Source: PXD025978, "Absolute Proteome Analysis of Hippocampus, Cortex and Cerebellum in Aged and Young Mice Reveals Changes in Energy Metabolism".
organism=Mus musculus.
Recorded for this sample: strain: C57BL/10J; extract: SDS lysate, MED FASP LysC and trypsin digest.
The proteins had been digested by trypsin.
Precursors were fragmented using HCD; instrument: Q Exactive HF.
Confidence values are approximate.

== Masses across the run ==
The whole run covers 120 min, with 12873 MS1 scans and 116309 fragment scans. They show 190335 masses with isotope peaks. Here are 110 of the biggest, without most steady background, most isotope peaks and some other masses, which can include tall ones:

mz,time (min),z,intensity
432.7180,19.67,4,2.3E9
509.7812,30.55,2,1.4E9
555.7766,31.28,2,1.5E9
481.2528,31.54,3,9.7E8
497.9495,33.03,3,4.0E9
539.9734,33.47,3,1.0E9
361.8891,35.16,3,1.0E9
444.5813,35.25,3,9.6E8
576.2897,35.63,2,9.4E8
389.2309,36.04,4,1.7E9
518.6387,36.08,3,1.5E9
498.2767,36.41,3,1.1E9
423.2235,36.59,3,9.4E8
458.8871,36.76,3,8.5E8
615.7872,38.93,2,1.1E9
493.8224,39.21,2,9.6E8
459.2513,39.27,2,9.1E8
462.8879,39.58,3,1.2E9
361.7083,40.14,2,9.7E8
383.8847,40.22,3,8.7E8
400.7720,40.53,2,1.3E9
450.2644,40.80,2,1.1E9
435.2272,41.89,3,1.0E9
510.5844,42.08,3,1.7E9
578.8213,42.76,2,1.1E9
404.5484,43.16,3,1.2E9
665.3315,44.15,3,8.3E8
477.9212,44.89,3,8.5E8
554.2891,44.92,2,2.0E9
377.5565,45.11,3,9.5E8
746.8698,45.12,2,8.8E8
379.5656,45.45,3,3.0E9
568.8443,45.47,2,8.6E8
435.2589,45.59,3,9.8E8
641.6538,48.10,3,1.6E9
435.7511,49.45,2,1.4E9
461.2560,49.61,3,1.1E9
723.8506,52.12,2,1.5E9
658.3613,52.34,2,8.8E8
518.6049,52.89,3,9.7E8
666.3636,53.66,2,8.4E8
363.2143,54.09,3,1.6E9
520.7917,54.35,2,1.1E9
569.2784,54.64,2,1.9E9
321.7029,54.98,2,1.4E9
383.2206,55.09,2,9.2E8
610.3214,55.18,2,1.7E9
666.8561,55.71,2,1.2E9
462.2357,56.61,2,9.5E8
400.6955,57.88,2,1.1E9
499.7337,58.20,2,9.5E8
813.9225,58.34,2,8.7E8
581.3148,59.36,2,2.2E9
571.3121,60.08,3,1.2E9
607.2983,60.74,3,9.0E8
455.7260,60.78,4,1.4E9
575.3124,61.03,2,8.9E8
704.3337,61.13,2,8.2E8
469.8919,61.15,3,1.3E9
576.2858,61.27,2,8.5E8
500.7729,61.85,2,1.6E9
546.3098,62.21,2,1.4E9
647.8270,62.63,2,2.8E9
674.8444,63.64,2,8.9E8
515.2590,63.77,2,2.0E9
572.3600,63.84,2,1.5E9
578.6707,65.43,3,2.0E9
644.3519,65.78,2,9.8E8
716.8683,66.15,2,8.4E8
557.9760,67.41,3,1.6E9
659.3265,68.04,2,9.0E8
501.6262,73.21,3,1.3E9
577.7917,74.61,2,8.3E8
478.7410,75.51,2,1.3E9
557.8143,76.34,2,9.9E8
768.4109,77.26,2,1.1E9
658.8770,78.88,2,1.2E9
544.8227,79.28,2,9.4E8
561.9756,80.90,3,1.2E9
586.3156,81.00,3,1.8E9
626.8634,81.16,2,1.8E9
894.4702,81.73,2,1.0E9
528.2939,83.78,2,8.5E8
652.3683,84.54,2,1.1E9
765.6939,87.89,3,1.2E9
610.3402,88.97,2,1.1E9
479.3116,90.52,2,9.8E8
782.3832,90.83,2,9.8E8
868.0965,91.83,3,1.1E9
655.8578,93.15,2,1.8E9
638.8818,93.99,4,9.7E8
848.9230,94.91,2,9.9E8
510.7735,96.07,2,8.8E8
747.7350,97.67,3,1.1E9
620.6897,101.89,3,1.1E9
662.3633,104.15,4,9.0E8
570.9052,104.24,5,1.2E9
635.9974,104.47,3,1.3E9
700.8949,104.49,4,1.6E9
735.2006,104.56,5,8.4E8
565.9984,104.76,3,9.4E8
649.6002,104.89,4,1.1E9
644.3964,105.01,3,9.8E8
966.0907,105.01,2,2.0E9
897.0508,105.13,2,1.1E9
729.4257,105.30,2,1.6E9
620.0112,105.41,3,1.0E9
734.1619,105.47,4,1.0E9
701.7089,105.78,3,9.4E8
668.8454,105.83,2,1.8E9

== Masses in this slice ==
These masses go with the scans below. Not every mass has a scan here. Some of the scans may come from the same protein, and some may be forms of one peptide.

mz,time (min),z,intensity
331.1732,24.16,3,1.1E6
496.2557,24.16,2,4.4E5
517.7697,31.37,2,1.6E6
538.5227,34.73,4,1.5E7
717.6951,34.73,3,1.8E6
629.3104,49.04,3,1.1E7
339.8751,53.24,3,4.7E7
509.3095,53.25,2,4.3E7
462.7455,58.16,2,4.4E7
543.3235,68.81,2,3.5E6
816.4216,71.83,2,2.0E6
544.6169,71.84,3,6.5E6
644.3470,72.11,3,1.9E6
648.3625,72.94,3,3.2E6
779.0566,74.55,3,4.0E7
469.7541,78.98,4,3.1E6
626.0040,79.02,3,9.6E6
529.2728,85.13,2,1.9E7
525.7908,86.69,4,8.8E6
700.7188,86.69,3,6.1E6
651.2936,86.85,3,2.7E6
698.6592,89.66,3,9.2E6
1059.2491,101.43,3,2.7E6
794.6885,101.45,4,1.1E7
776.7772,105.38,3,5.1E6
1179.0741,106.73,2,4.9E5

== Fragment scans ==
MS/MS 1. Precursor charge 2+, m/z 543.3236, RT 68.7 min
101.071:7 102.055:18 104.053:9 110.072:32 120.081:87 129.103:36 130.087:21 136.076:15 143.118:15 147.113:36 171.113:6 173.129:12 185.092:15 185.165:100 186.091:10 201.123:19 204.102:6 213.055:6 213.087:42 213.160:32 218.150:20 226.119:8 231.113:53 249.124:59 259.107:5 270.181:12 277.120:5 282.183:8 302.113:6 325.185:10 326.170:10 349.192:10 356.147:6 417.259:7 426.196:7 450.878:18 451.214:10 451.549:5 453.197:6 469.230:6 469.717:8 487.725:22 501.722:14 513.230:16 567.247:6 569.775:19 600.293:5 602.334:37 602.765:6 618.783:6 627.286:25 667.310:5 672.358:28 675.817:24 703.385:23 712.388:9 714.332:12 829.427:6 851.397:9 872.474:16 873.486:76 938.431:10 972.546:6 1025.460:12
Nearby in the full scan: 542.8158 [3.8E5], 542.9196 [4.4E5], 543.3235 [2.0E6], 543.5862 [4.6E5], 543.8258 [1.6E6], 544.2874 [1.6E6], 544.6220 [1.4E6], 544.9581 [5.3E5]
Fragment annotation:
147.113	y1 +K
602.334	y5
703.385	y6 +T
873.486	y8 +GI
213.160	b2 +LV
270.181	b3 +G
129.103	y1-H2O
130.087	y1-NH3
185.165	a2
325.185	internal PQV
101.071	immonium Q
104.053	immonium M
Suggested sequence: LVGITPQVMK - high

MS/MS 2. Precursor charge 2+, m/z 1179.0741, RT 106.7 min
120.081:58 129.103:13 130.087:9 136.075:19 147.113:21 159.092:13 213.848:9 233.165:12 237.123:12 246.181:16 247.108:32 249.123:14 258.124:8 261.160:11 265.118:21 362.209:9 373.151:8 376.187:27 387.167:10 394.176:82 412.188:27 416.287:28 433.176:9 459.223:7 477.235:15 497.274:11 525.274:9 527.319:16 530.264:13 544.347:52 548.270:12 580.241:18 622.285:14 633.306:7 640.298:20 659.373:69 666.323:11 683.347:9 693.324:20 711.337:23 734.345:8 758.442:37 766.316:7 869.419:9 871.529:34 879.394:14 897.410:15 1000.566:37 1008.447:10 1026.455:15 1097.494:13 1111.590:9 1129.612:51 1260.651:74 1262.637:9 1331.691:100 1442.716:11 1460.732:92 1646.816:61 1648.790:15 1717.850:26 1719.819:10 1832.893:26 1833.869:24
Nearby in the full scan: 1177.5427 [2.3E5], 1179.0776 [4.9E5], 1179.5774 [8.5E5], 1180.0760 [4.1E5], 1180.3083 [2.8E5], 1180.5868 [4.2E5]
Fragment annotation:
147.113	y1 +K
246.181	y2 +V
416.287	y4 +GL
544.347	y5 +Q
659.373	y6 +D
758.442	y7 +V
871.529	y8 +L
1000.566	y9 +E
1129.612	y10 +E
1260.651	y11 +M
1331.691	y12 +A
1460.732	y13 +E
1646.816	y14 +W
1717.850	y15 +A
1832.893	y16 +D
265.118	b2 +YT
412.188	b3 +F
525.274	b4 +L
640.298	b5 +D
711.337	b6 +A
897.410	b7 +W
1026.455	b8 +E
1097.494	b9 +A
129.103	y1-H2O
130.087	y1-NH3
527.319	y5-NH3
1111.590	y10-H2O
1442.716	y13-H2O
247.108	b2-H2O
394.176	b3-H2O
622.285	b5-H2O
693.324	b6-H2O
879.394	b7-H2O
1008.447	b8-H2O
237.123	a2
497.274	a4
869.419	a7
233.165	internal FL-CO
249.123	internal TF
258.124	internal AW
261.160	internal FL
362.209	internal TFL
373.151	internal DAW
376.187	internal FLD
387.167	internal AWE
477.235	internal TFLD
120.081	immonium F
136.075	immonium Y
159.092	immonium W
Suggested sequence: YTFLDAWEAMEELVDQGLVK - high

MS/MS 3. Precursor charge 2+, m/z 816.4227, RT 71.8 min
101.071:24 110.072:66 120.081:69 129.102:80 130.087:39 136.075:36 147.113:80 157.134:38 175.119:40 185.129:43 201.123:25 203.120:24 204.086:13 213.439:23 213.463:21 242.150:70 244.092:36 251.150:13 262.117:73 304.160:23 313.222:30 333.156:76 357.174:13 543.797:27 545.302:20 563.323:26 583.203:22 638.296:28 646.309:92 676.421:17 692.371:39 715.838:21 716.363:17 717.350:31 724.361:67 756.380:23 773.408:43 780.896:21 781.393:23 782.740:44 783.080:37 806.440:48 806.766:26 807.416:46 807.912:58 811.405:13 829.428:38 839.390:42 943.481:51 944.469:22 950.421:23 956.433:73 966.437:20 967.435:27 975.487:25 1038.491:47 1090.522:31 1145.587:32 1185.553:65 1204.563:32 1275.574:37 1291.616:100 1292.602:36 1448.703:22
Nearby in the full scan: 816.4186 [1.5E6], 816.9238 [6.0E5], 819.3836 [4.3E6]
Fragment annotation:
175.119	y1 +R
304.160	y2 +E
545.302	y4 +QI
692.371	y5 +F
829.428	y6 +H
943.481	y7 +N
1291.616	y10 +SNF
646.309	y10^2
724.361	y12^2 +GV
780.896	y13^2 +L
185.129	b2 +AL
242.150	b3 +G
715.838	y12-NH3^2
157.134	a2
807.416	p-H2O^2
807.912	p-NH3^2
101.071	immonium Q
110.072	immonium H
120.081	immonium F
781.393	y13^2 13C
Suggested sequence: ALGVSNFNHFQIER - high

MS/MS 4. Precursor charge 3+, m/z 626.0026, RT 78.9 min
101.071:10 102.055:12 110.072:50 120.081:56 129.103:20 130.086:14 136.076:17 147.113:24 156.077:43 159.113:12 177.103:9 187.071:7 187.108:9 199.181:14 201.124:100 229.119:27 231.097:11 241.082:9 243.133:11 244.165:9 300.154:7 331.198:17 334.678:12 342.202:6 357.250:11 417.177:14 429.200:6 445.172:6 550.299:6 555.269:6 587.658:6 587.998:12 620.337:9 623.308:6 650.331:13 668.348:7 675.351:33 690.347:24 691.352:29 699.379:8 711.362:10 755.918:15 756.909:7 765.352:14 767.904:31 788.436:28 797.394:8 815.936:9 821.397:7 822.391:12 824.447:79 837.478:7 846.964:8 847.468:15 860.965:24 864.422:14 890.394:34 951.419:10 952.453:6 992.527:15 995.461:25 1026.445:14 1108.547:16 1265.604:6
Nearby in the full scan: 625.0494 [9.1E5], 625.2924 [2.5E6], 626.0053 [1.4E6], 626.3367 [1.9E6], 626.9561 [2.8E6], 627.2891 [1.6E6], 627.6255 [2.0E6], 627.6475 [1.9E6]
Fragment annotation:
156.077	y1 +H
555.269	y4 +RNE
668.348	y5 +L
334.678	y5^2
797.394	y6 +E
1265.604	y10
711.362	y11^2 +R
767.904	y12^2 +L
824.447	y13^2 +L
587.658	y14^3 +I
229.119	b2 +DI
342.202	b3 +L
837.478	b7
860.965	b14^2
815.936	y13-NH3^2
201.124	a2
243.133	internal EL
102.055	immonium E
110.072	immonium H
Suggested sequence: DILLRPELEELRNEH - high

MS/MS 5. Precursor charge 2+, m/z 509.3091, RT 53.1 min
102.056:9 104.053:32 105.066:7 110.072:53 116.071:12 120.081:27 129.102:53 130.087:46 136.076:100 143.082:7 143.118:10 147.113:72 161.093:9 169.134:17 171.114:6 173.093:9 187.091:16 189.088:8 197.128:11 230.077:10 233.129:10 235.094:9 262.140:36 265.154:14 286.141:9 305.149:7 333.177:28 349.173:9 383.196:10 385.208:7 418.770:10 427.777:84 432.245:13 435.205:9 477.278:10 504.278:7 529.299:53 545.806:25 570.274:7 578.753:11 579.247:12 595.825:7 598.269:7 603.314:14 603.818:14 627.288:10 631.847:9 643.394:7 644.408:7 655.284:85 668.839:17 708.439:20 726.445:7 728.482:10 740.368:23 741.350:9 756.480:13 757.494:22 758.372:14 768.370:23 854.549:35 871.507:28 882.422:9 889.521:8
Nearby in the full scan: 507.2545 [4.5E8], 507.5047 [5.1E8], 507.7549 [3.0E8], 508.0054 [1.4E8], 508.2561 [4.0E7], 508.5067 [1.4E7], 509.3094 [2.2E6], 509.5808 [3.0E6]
Fragment annotation:
147.113	y1 +K
262.140	y2 +D
644.408	y5 +RLI
757.494	y6 +L
854.549	y7 +P
427.777	y7^2
643.394	b5
756.480	b6 +I
871.507	b7 +D
129.102	y1-H2O
130.087	y1-NH3
418.770	y7-H2O^2
233.129	a2
728.482	a6
708.439	internal PLRLID
136.076	immonium Y
Suggested sequence: YPLRLIDK - high

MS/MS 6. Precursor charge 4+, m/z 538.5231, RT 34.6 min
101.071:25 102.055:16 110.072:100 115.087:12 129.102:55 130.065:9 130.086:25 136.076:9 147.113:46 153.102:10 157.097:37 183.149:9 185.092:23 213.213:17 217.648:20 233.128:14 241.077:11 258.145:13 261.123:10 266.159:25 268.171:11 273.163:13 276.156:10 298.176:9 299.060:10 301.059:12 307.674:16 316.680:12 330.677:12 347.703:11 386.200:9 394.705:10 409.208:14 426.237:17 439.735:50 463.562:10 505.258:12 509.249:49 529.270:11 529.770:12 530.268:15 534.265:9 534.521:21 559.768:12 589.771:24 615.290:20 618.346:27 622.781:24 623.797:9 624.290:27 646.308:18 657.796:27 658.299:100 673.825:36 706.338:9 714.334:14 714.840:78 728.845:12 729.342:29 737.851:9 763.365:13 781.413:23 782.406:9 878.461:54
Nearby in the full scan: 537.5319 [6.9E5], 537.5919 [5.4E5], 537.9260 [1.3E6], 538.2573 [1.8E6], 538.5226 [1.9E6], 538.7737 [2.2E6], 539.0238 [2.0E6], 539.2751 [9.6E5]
Fragment annotation:
147.113	y1 +K
276.156	y2 +E
505.258	y4 +TQ
618.346	y5 +L
781.413	y6 +Y
878.461	y7 +P
439.735	y7^2
559.768	y9^2 +CH
624.290	y10^2 +E
673.825	y11^2 +V
737.851	y12^2 +Q
266.159	b2 +HK
129.102	y1-H2O
130.086	y1-NH3
258.145	y2-H2O
386.200	y3-H2O
615.290	y10-H2O^2
728.845	y12-H2O^2
729.342	y12-NH3^2
273.163	b5-H2O^2
330.677	b6-NH3^2
394.705	b7-NH3^2
534.265	p-NH3^4
233.128	internal PY-CO
241.077	internal CH
261.123	internal PY
298.176	internal PVT
101.071	immonium Q
102.055	immonium E
110.072	immonium H
136.076	immonium Y
534.521	p-NH3^4 13C
Suggested sequence: HKPVTNQVECHPYLTQEK - high

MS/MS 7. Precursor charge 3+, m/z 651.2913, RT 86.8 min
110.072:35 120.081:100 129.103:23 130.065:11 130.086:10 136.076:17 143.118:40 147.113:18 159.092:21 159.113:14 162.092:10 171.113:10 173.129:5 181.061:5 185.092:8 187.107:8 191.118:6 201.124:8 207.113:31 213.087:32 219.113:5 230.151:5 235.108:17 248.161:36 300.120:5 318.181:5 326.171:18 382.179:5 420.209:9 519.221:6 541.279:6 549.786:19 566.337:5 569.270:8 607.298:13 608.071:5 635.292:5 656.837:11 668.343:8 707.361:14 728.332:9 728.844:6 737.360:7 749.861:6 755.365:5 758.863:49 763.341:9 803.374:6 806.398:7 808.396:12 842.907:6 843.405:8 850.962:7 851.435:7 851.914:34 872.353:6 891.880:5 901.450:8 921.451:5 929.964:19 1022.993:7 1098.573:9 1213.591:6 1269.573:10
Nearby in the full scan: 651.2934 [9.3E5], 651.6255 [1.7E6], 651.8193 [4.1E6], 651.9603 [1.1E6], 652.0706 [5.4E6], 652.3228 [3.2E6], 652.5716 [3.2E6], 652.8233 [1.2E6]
Fragment annotation:
519.221	y4
763.341	y6 +PF
171.113	b2 +GL
318.181	b3 +F
143.118	a2
110.072	immonium H
120.081	immonium F
136.076	immonium Y
Suggested sequence: GLFAASHNEDFPFHAEY - low

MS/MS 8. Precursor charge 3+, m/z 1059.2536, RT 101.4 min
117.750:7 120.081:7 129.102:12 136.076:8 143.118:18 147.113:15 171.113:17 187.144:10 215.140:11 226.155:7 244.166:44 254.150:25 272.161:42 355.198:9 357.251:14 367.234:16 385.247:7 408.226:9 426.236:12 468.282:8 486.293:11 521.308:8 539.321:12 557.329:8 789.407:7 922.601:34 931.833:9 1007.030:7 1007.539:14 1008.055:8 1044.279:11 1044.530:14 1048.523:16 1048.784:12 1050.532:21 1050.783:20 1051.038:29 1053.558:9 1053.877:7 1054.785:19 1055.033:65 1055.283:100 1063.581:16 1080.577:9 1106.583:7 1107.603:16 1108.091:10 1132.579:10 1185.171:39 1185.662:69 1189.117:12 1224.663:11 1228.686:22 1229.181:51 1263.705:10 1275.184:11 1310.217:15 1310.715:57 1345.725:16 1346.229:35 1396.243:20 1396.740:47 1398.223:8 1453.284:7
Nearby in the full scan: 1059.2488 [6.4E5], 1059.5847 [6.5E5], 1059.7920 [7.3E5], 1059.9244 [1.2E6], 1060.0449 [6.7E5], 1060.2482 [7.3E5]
Fragment annotation:
147.113	y1 +K
244.166	y2 +P
357.251	y3 +I
922.601	y8
1263.705	y11 +PED
1008.055	y18^2
1185.171	y22^2
1228.686	y23^2 +S
1310.217	y24^2 +Y
1396.243	y26^2 +TA
171.113	b2 +GI
272.161	b3 +T
385.247	b4 +I
486.293	b5 +T
557.329	b6 +A
1345.725	b26^2
129.102	y1-H2O
226.155	y2-H2O
254.150	b3-H2O
367.234	b4-H2O
468.282	b5-H2O
539.321	b6-H2O
789.407	b8-H2O
143.118	a2
1053.558	p-NH3^3
355.198	internal KPE
426.236	internal AKPE
136.076	immonium Y
1229.181	y23^2 13C
1346.229	b26^2 13C
1396.740	y26^2 13C
Suggested sequence: GITITAYSPLGSPDRPSAKPEDPLLLEIPK - fairly high

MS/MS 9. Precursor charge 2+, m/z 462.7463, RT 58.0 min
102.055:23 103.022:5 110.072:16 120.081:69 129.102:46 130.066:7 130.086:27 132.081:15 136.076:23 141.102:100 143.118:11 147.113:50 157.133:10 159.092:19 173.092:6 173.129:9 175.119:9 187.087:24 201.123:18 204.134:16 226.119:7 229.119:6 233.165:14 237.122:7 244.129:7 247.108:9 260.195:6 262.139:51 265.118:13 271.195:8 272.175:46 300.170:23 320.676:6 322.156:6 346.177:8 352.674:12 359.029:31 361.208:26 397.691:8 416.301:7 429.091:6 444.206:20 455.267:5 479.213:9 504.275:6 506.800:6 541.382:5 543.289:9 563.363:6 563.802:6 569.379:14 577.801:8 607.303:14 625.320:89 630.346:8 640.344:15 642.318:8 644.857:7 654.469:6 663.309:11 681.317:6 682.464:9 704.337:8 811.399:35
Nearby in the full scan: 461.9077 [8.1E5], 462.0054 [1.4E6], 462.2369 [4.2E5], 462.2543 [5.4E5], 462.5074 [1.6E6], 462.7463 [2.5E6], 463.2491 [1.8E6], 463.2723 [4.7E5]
Fragment annotation:
147.113	y1 +K
262.139	y2 +D
361.208	y3 +V
625.320	y5 +YT
811.399	y6 +W
300.170	b2 +LW
129.102	y1-H2O
130.086	y1-NH3
244.129	y2-H2O
607.303	y5-H2O
397.691	y6-NH3^2
272.175	a2
479.213	internal YTVD
136.076	immonium Y
159.092	immonium W
Suggested sequence: LWYTVDK - medium

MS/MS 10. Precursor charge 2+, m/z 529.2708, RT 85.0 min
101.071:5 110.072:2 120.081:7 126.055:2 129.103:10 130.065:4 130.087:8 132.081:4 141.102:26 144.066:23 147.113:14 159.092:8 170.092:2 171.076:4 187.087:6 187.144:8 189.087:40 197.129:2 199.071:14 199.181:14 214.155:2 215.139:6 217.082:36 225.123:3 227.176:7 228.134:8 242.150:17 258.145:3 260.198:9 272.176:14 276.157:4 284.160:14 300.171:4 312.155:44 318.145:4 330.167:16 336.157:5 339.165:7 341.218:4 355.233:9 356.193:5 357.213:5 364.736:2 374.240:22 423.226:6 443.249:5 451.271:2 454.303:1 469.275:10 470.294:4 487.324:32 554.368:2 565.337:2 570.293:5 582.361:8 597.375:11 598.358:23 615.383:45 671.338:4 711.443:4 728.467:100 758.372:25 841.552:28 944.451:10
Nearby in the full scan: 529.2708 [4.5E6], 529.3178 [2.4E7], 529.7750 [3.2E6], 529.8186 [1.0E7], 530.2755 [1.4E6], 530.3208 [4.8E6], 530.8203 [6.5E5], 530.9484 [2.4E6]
Fragment annotation:
147.113	y1 +K
276.157	y2 +E
423.226	y3 +F
570.293	y4 +F
671.338	y5 +T
758.372	y6 +S
944.451	y7 +W
300.171	b2 +LW
129.103	y1-H2O
130.087	y1-NH3
258.145	y2-H2O
272.176	a2
120.081	immonium F
159.092	immonium W
Suggested sequence: LWSTFFEK - fairly high
Probably mixed in: DTILQLNLK (2+), giving b2 217.082, y2 260.198, b3 330.167, y3 374.240, b4 443.249, y4 487.324, y5 615.383, y6 728.467, y7 841.552

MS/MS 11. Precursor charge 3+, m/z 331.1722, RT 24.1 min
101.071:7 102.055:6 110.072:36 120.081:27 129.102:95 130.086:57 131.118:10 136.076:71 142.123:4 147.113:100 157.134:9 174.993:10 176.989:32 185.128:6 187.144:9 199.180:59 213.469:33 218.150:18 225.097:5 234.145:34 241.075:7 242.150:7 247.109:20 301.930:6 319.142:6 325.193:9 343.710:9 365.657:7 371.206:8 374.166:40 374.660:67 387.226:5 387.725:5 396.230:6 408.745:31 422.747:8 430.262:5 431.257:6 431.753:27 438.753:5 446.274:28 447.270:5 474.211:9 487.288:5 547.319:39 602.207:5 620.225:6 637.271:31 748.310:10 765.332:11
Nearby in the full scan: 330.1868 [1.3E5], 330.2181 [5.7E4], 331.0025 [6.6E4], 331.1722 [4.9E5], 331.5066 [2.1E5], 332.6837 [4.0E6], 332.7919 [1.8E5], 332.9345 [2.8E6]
Fragment annotation:
147.113	y1 +K
234.145	y2 +S
371.206	y3 +H
474.211	y4 +C
637.271	y5 +Y
319.142	y5^2
765.332	y6 +Q
129.102	y1-H2O
130.086	y1-NH3
748.310	y6-NH3
374.166	y6-H2O^2
374.660	y6-NH3^2
199.180	a2
225.097	internal HS
241.075	internal CH
242.150	internal IQ
101.071	immonium Q
110.072	immonium H
136.076	immonium Y
Suggested sequence: LIQYCHSK - high

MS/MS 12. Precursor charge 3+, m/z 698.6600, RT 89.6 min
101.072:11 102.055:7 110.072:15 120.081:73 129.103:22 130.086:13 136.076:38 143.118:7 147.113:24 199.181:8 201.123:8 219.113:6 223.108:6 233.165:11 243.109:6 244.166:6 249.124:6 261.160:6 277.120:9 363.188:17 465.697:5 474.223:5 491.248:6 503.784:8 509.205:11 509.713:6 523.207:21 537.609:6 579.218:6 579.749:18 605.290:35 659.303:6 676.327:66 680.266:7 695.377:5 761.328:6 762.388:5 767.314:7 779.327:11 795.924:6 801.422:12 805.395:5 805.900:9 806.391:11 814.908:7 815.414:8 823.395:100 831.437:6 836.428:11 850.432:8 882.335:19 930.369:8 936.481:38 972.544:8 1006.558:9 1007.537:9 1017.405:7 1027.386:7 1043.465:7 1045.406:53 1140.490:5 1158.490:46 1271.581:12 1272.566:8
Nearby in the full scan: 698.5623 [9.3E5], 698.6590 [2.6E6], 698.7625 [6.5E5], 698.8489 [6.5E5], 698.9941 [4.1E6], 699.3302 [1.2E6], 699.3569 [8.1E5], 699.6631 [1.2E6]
Fragment annotation:
147.113	y1 +K
363.188	y3 +SE
491.248	y4 +Q
605.290	y5 +N
676.327	y6 +A
823.395	y7 +F
936.481	y8 +L
579.218	b5
680.266	b6 +T
779.327	b7 +V
882.335	b8 +C
1045.406	b9 +Y
523.207	b9^2
1158.490	b10 +L
579.749	b10^2
1271.581	b11 +L
129.103	y1-H2O
130.086	y1-NH3
474.223	y4-NH3
659.303	y6-NH3
761.328	b7-H2O
1027.386	b9-H2O
1140.490	b10-H2O
1017.405	a9
201.123	internal TV
219.113	internal FA
233.165	internal LF-CO
243.109	internal NQ
261.160	internal LF
101.072	immonium Q
102.055	immonium E
110.072	immonium H
120.081	immonium F
136.076	immonium Y
Suggested sequence: DPNDHTVCYLLFANQSEK - high

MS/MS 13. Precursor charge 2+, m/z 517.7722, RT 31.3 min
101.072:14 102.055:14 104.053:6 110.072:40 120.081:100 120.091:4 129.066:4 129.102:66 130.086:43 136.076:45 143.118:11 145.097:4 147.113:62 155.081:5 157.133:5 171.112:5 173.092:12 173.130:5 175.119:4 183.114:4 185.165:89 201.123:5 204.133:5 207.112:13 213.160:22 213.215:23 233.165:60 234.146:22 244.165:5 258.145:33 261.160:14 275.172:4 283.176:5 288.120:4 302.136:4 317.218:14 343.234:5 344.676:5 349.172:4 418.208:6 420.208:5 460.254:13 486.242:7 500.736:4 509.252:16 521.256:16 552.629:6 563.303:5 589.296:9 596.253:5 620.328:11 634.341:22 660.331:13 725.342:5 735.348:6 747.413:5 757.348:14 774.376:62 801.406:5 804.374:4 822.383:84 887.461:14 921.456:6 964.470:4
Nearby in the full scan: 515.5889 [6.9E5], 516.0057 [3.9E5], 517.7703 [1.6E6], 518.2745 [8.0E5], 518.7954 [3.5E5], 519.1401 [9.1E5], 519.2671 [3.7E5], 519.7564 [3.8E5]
Fragment annotation:
147.113	y1 +K
234.146	y2 +S
349.172	y3 +D
420.208	y4 +A
521.256	y5 +T
620.328	y6 +V
735.348	y7 +D
822.383	y8 +S
921.456	y9 +V
213.160	b2 +LV
801.406	b8
129.102	y1-H2O
130.086	y1-NH3
804.374	y8-H2O
185.165	a2
509.252	p-NH3^2
288.120	internal TAD
302.136	internal VSD
Suggested sequence: LVSDVTADSK - high

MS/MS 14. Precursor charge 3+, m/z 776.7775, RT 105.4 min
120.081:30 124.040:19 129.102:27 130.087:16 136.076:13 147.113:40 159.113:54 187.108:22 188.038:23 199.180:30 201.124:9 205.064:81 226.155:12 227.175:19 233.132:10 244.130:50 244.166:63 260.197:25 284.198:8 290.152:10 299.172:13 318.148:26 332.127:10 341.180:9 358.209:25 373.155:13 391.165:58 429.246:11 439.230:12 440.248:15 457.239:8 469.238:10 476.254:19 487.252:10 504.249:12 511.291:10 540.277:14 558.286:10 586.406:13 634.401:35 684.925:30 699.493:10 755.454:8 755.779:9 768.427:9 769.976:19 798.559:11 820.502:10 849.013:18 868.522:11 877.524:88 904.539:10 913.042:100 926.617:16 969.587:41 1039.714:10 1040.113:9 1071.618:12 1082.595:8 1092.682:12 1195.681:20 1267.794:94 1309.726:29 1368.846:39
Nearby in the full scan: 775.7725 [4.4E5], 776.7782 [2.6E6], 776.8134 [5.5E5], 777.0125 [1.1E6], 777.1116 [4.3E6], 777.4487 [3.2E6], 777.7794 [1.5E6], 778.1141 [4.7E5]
Fragment annotation:
147.113	y1 +K
260.197	y2 +L
586.406	y5 +RAV
699.493	y6 +I
798.559	y7 +V
926.617	y8 +Q
1267.794	y11 +PML
634.401	y11^2
1368.846	y12 +T
684.925	y12^2
769.976	y14^2 +GI
820.502	y15^2 +T
849.013	y16^2 +G
877.524	y17^2 +G
913.042	y18^2 +A
969.587	y19^2 +I
1071.618	y21^2 +GM(ox)
187.108	b2 +SV
244.130	b3 +G
391.165	b4 +M(ox)
504.249	b5 +I
129.102	y1-H2O
130.087	y1-NH3
868.522	y17-H2O^2
373.155	b4-H2O
440.248	b5-CH4SO
511.291	b6-CH4SO
1082.595	b22-H2O^2
159.113	a2
476.254	a5
205.064	internal GM(ox)
284.198	internal AVL
299.172	internal IAGG
318.148	internal GM(ox)I
Suggested sequence: SVGM(ox)IAGGTGITPMLQVIRAVLK - high

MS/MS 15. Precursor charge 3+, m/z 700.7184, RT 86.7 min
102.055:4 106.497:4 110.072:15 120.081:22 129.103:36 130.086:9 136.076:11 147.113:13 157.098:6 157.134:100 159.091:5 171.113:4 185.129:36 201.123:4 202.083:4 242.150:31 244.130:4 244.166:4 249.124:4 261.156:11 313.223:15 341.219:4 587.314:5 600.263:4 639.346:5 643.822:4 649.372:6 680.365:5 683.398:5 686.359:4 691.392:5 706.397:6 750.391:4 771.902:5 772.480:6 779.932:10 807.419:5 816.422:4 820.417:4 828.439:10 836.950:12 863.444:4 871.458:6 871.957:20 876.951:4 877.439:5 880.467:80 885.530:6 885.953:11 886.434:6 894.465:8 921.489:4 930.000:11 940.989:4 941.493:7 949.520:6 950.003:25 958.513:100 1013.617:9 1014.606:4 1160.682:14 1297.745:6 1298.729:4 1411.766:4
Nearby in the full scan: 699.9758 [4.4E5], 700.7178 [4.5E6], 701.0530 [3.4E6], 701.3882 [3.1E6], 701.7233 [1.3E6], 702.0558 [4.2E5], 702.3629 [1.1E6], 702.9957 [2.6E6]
Against scan 3, the neutral mass is about 468.30 Da heavier. The peaks in common include that scan's b2 and b3. Moved by the same mass, divided by the ion's charge: that scan's y4 to 1013.617 (y8 here), y5 to 1160.682 (y9 here), y6 to 1297.745 (y10 here), y10^2 to 880.467 (y14^2 here), y12^2 to 958.513 (y16^2 here).
Fragment annotation:
147.113	y1 +K
261.156	y2 +N
244.166	y4^2 +LL
1013.617	y8
1160.682	y9 +F
1297.745	y10 +H
649.372	y10^2
706.397	y11^2 +N
779.932	y12^2 +F
836.950	y13^2 +N
880.467	y14^2 +S
930.000	y15^2 +V
958.513	y16^2 +G
639.346	y16^3
185.129	b2 +AL
242.150	b3 +G
341.219	b4 +V
807.419	b14^2
129.103	y1-H2O
130.086	y1-NH3
244.130	y2-NH3
828.439	y13-NH3^2
871.458	y14-H2O^2
871.957	y14-NH3^2
921.489	y15-NH3^2
950.003	y16-NH3^2
157.134	a2
313.223	a4
157.098	internal GV
171.113	internal LG
202.083	internal SN
102.055	immonium E
110.072	immonium H
120.081	immonium F
Suggested sequence: ALGVSNFNHFQIERLLNK - high

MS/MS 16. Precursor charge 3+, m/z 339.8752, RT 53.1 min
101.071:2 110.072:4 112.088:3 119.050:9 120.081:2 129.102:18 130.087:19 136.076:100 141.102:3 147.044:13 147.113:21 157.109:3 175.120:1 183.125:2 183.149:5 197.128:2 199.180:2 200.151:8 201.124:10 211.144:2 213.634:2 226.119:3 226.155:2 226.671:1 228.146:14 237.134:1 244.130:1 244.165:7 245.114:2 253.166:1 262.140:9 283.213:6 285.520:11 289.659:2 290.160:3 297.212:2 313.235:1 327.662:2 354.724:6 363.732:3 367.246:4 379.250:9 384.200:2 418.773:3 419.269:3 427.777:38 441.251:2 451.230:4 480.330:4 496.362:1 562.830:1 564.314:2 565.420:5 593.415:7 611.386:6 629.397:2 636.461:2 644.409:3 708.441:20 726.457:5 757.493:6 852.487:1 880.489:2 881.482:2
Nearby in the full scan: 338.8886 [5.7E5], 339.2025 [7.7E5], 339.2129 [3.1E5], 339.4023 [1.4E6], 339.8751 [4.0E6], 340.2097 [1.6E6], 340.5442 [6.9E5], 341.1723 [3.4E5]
The same neutral mass as scan 5, in a different charge state and at about the same time. Recurring here: that scan's y1, y2, y5, y6 and y7^2.
Fragment annotation:
147.113	y1 +K
262.140	y2 +D
644.409	y5 +RLI
757.493	y6 +L
379.250	y6^2
427.777	y7^2 +P
285.520	y7^3
129.102	y1-H2O
130.087	y1-NH3
244.130	y2-H2O
245.114	y2-NH3
418.773	y7-H2O^2
183.149	internal PL-CO
211.144	internal PL
367.246	internal PLR
480.330	internal PLRL
496.362	internal LRLI
593.415	internal PLRLI
708.441	internal PLRLID
112.088	immonium R-NH3
136.076	immonium Y
Suggested sequence: YPLRLIDK - high

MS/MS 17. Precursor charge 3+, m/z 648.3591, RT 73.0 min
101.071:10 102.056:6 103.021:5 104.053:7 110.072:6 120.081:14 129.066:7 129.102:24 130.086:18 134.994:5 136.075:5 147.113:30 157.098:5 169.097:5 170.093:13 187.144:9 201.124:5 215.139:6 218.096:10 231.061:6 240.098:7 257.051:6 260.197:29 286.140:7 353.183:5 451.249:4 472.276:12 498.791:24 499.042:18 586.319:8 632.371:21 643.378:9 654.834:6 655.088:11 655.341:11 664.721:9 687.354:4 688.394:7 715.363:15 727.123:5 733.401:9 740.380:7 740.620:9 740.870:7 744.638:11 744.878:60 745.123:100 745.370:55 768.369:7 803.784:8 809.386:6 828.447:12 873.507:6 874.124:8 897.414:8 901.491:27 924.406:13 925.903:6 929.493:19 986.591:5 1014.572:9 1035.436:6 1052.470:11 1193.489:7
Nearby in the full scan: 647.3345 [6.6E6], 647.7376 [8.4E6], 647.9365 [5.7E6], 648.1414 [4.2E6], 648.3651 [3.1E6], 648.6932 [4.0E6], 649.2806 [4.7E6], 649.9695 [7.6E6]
Fragment annotation:
147.113	y1 +K
260.197	y2 +I
472.276	y4 +PD
586.319	y5 +N
715.363	y6 +E
828.447	y7 +L
929.493	y8 +T
733.401	b6
901.491	b8 +PA
451.249	b8^2
1014.572	b9 +I
129.102	y1-H2O
130.086	y1-NH3
286.140	internal STP
101.071	immonium Q
102.056	immonium E
120.081	immonium F
Suggested sequence: LFQRSTPAITLENPDIK - high

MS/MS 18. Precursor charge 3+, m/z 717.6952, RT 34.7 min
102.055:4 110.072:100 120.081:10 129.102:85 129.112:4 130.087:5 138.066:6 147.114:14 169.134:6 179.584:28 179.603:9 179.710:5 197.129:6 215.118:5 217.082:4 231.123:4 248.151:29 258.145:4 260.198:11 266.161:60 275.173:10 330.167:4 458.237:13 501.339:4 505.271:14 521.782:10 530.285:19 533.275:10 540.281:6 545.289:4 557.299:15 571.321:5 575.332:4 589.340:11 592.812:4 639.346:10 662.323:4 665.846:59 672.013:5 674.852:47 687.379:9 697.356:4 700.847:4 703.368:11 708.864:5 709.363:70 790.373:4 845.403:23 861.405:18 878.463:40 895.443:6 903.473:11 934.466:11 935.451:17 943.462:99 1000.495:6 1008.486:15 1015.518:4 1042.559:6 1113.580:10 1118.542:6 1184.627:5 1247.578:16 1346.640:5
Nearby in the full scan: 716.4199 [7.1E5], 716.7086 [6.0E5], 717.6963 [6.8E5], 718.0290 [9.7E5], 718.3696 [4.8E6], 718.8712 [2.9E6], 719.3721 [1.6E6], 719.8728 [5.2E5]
Same neutral mass as scan 6, in a different charge state and at about the same time. The peaks in common include scan 6's b2, y1, y4 and y7.
Fragment annotation:
147.114	y1 +K
505.271	y4 +TQE
878.463	y7 +PYL
1015.518	y8 +H
1118.542	y9 +C
1247.578	y10 +E
1346.640	y11 +V
845.403	y14^2 +TNQ
943.462	y16^2 +PV
672.013	y17^3 +K
266.161	b2 +HK
129.102	y1-H2O
130.087	y1-NH3
258.145	y2-H2O
934.466	y16-H2O^2
248.151	b2-H2O
169.134	internal PV-CO
197.129	internal PV
540.281	internal PVTNQ
639.346	internal PVTNQV
102.055	immonium E
110.072	immonium H
Suggested sequence: HKPVTNQVECHPYLTQEK - high

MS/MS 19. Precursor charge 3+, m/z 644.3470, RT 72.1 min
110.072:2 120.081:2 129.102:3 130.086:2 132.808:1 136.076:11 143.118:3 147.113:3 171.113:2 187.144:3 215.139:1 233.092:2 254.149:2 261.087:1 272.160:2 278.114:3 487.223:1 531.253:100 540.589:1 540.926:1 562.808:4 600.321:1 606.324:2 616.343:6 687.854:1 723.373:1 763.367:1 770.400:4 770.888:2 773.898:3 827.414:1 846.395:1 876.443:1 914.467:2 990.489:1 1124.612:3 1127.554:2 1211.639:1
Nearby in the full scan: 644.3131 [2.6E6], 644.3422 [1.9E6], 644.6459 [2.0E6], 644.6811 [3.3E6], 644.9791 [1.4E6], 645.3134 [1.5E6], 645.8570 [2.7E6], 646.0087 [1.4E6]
Relative to scan 8, the neutral mass is about 1244.72 Da lighter. Shared peaks include scan 8's b2, b3 and y1. Moved by the same mass, divided by the ion's charge: that scan's y22^2 to 562.808 (y11^2 here), y23^2 to 606.324 (y12^2 here), y24^2 to 687.854 (y13^2 here), y26^2 to 773.898 (y15^2 here).
Fragment annotation:
147.113	y1 +K
914.467	y9
1124.612	y11 +PL
562.808	y11^2
1211.639	y12 +S
606.324	y12^2
687.854	y13^2 +Y
723.373	y14^2 +A
773.898	y15^2 +T
171.113	b2 +GI
272.160	b3 +T
129.102	y1-H2O
130.086	y1-NH3
254.149	b3-H2O
143.118	a2
136.076	immonium Y
Suggested sequence: GITITAYSPLGSPDRPSAK - high

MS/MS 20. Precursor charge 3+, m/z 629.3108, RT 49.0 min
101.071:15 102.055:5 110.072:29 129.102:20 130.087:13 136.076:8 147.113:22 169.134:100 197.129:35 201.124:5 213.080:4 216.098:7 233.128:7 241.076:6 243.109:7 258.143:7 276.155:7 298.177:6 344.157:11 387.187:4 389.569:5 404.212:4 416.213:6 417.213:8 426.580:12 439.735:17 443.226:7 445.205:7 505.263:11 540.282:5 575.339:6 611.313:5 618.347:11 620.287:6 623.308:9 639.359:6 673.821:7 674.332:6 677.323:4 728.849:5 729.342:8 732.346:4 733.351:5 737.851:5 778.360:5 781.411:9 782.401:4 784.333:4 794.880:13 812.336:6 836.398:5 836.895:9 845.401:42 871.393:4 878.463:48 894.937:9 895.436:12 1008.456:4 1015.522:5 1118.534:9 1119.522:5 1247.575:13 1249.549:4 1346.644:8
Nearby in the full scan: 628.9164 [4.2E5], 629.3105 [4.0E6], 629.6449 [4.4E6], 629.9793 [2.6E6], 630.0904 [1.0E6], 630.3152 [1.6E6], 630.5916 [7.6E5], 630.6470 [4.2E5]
Compared with scan 6, the neutral mass is about 265.15 Da lighter. Recurring here: scan 6's y2, y4, y5, y6, y7, y7^2, y11^2 and y12^2.
Fragment annotation:
147.113	y1 +K
276.155	y2 +E
404.212	y3 +Q
505.263	y4 +T
618.347	y5 +L
781.411	y6 +Y
878.463	y7 +P
439.735	y7^2
1015.522	y8 +H
1118.534	y9 +C
1247.575	y10 +E
1346.644	y11 +V
673.821	y11^2
737.851	y12^2 +Q
794.880	y13^2 +N
845.401	y14^2 +T
894.937	y15^2 +V
197.129	b2 +PV
298.177	b3 +T
540.282	b5 +NQ
871.393	b8 +VEC
1008.456	b9 +H
129.102	y1-H2O
130.087	y1-NH3
258.143	y2-H2O
387.187	y3-NH3
728.849	y12-H2O^2
729.342	y12-NH3^2
836.398	y14-H2O^2
836.895	y14-NH3^2
733.351	b13-NH3^2
169.134	a2
623.308	p-H2O^3
201.124	internal VT
213.080	internal CH-CO
216.098	internal TN
241.076	internal CH
243.109	internal NQ
344.157	internal TNQ
443.226	internal VTNQ
101.071	immonium Q
102.055	immonium E
110.072	immonium H
136.076	immonium Y
895.436	y15^2 13C
Suggested sequence: PVTNQVECHPYLTQEK - high

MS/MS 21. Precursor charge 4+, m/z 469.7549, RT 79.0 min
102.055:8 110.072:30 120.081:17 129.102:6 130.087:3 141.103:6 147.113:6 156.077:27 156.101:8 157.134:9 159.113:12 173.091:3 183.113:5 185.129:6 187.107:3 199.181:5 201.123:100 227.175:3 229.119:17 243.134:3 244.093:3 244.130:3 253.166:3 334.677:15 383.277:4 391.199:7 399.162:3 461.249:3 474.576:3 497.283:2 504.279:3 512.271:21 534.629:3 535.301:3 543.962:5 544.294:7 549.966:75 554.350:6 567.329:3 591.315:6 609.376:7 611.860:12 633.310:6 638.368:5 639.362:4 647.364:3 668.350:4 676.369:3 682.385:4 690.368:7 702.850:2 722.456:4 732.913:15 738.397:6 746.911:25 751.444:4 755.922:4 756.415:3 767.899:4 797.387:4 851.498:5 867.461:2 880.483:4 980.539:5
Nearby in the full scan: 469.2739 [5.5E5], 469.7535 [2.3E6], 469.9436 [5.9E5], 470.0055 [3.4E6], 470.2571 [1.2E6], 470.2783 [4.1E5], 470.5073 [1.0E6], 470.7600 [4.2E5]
Same neutral mass as scan 4, at another charge and at about the same time. The peaks in common include that scan's b2, y1, y5, y5^2, y6 and y12^2.
Fragment annotation:
156.077	y1 +H
399.162	y3 +NE
668.350	y5 +LR
334.677	y5^2
797.387	y6 +E
633.310	y10^2
474.576	y11^3 +R
767.899	y12^2 +L
512.271	y12^3
549.966	y13^3 +L
229.119	b2 +DI
702.850	y11-NH3^2
201.123	a2
199.181	internal IL-CO
227.175	internal IL
243.134	internal EL
244.093	internal NE
383.277	internal LLR
102.055	immonium E
110.072	immonium H
Suggested sequence: DILLRPELEELRNEH - high

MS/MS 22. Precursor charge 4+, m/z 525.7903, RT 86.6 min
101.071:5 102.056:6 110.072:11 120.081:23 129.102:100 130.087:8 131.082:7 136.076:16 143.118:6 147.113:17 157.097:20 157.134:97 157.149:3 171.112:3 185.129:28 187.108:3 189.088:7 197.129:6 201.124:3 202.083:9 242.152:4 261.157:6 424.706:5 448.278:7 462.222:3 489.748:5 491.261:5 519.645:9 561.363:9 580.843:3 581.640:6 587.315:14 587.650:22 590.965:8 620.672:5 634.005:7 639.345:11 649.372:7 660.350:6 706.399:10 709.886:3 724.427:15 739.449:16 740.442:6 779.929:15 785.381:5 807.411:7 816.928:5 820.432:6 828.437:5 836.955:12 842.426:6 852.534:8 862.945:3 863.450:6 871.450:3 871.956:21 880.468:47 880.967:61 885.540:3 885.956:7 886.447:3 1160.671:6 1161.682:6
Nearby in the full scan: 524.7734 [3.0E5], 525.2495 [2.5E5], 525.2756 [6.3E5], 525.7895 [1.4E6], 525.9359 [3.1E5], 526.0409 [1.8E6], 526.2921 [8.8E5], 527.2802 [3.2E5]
The same neutral mass as scan 15, in a different charge state and at about the same time. Shared peaks include scan 15's y2, y9, y10^2, y11^2, y12^2, y13^2, y14^2 and y16^3.
Fragment annotation:
147.113	y1 +K
261.157	y2 +N
131.082	y2^2
885.540	y7
1160.671	y9 +FQ
580.843	y9^2
649.372	y10^2 +H
706.399	y11^2 +N
779.929	y12^2 +F
836.955	y13^2 +N
880.468	y14^2 +S
587.315	y14^3
639.345	y16^3 +GV
185.129	b2 +AL
242.152	b3 +G
807.411	b14^2
129.102	y1-H2O
130.087	y1-NH3
828.437	y13-NH3^2
871.450	y14-H2O^2
871.956	y14-NH3^2
462.222	b9-NH3^2
157.134	a2
143.118	internal LG-CO
157.097	internal GV
171.112	internal LG
187.108	internal VS
202.083	internal SN
101.071	immonium Q
102.056	immonium E
110.072	immonium H
120.081	immonium F
587.650	y14^3 13C
880.967	y14^2 13C
1161.682	y9 13C
Suggested sequence: ALGVSNFNHFQIERLLNK - high

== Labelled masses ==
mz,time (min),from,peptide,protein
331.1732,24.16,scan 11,LIQYCHSK,Akr1b10
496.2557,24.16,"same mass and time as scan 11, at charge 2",LIQYCHSK,Akr1b10
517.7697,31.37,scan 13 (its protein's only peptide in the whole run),LVSDVTADSK,Pld5 (rests on one peptide)
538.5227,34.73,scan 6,HKPVTNQVECHPYLTQEK,Akr1b10
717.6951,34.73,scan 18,HKPVTNQVECHPYLTQEK,Akr1b10
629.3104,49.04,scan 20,PVTNQVECHPYLTQEK,Akr1b10
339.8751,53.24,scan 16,YPLRLIDK,Cyb5r3
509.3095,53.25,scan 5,YPLRLIDK,Cyb5r3
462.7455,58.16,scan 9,LWYTVDK (uncertain),"Cyb5r3, if the peptide is right"
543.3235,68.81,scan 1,LVGITPQVMK,Vps8
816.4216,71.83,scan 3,ALGVSNFNHFQIER,Akr1b10
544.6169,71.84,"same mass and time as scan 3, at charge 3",ALGVSNFNHFQIER,Akr1b10
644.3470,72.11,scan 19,GITITAYSPLGSPDRPSAK,Akr1b10
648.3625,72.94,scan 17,LFQRSTPAITLENPDIK,Cyb5r3
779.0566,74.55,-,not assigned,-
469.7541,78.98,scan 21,DILLRPELEELRNEH,Cyb5r3
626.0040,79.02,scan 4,DILLRPELEELRNEH,Cyb5r3
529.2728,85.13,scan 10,LWSTFFEK,Akr1b10
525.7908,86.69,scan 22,ALGVSNFNHFQIERLLNK,Akr1b10
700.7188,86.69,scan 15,ALGVSNFNHFQIERLLNK,Akr1b10
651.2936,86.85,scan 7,GLFAASHNEDFPFHAEY (only a guess),"Akr1b10, if the peptide is right"
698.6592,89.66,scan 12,DPNDHTVCYLLFANQSEK,Cyb5r3
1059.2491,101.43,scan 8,GITITAYSPLGSPDRPSAKPEDPLLLEIPK,Akr1b10
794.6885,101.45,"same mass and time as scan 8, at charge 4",GITITAYSPLGSPDRPSAKPEDPLLLEIPK,Akr1b10
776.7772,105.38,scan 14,SVGM(ox)IAGGTGITPMLQVIRAVLK,Cyb5r3
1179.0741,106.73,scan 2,YTFLDAWEAMEELVDQGLVK,Akr1b10

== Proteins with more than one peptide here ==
- Scans 2, 3, 6, 8, 10, 11, 15, 18, 19, 20 and 22: 9 peptides of aldose reductase (Akr1b10, Q8BIV6). These scans cover residues 79-86, 136-173 and 178-233 of its 316 residues. Scan 7 may belong here too.
- Scans 4, 5, 12, 14, 16, 17 and 21: 5 peptides of NADH-cytochrome b5 reductase 3 (Cyb5r3, Q9DCN2). These scans cover residues 26-50 and 174-229 of its 301 residues. Scan 9 may belong here too.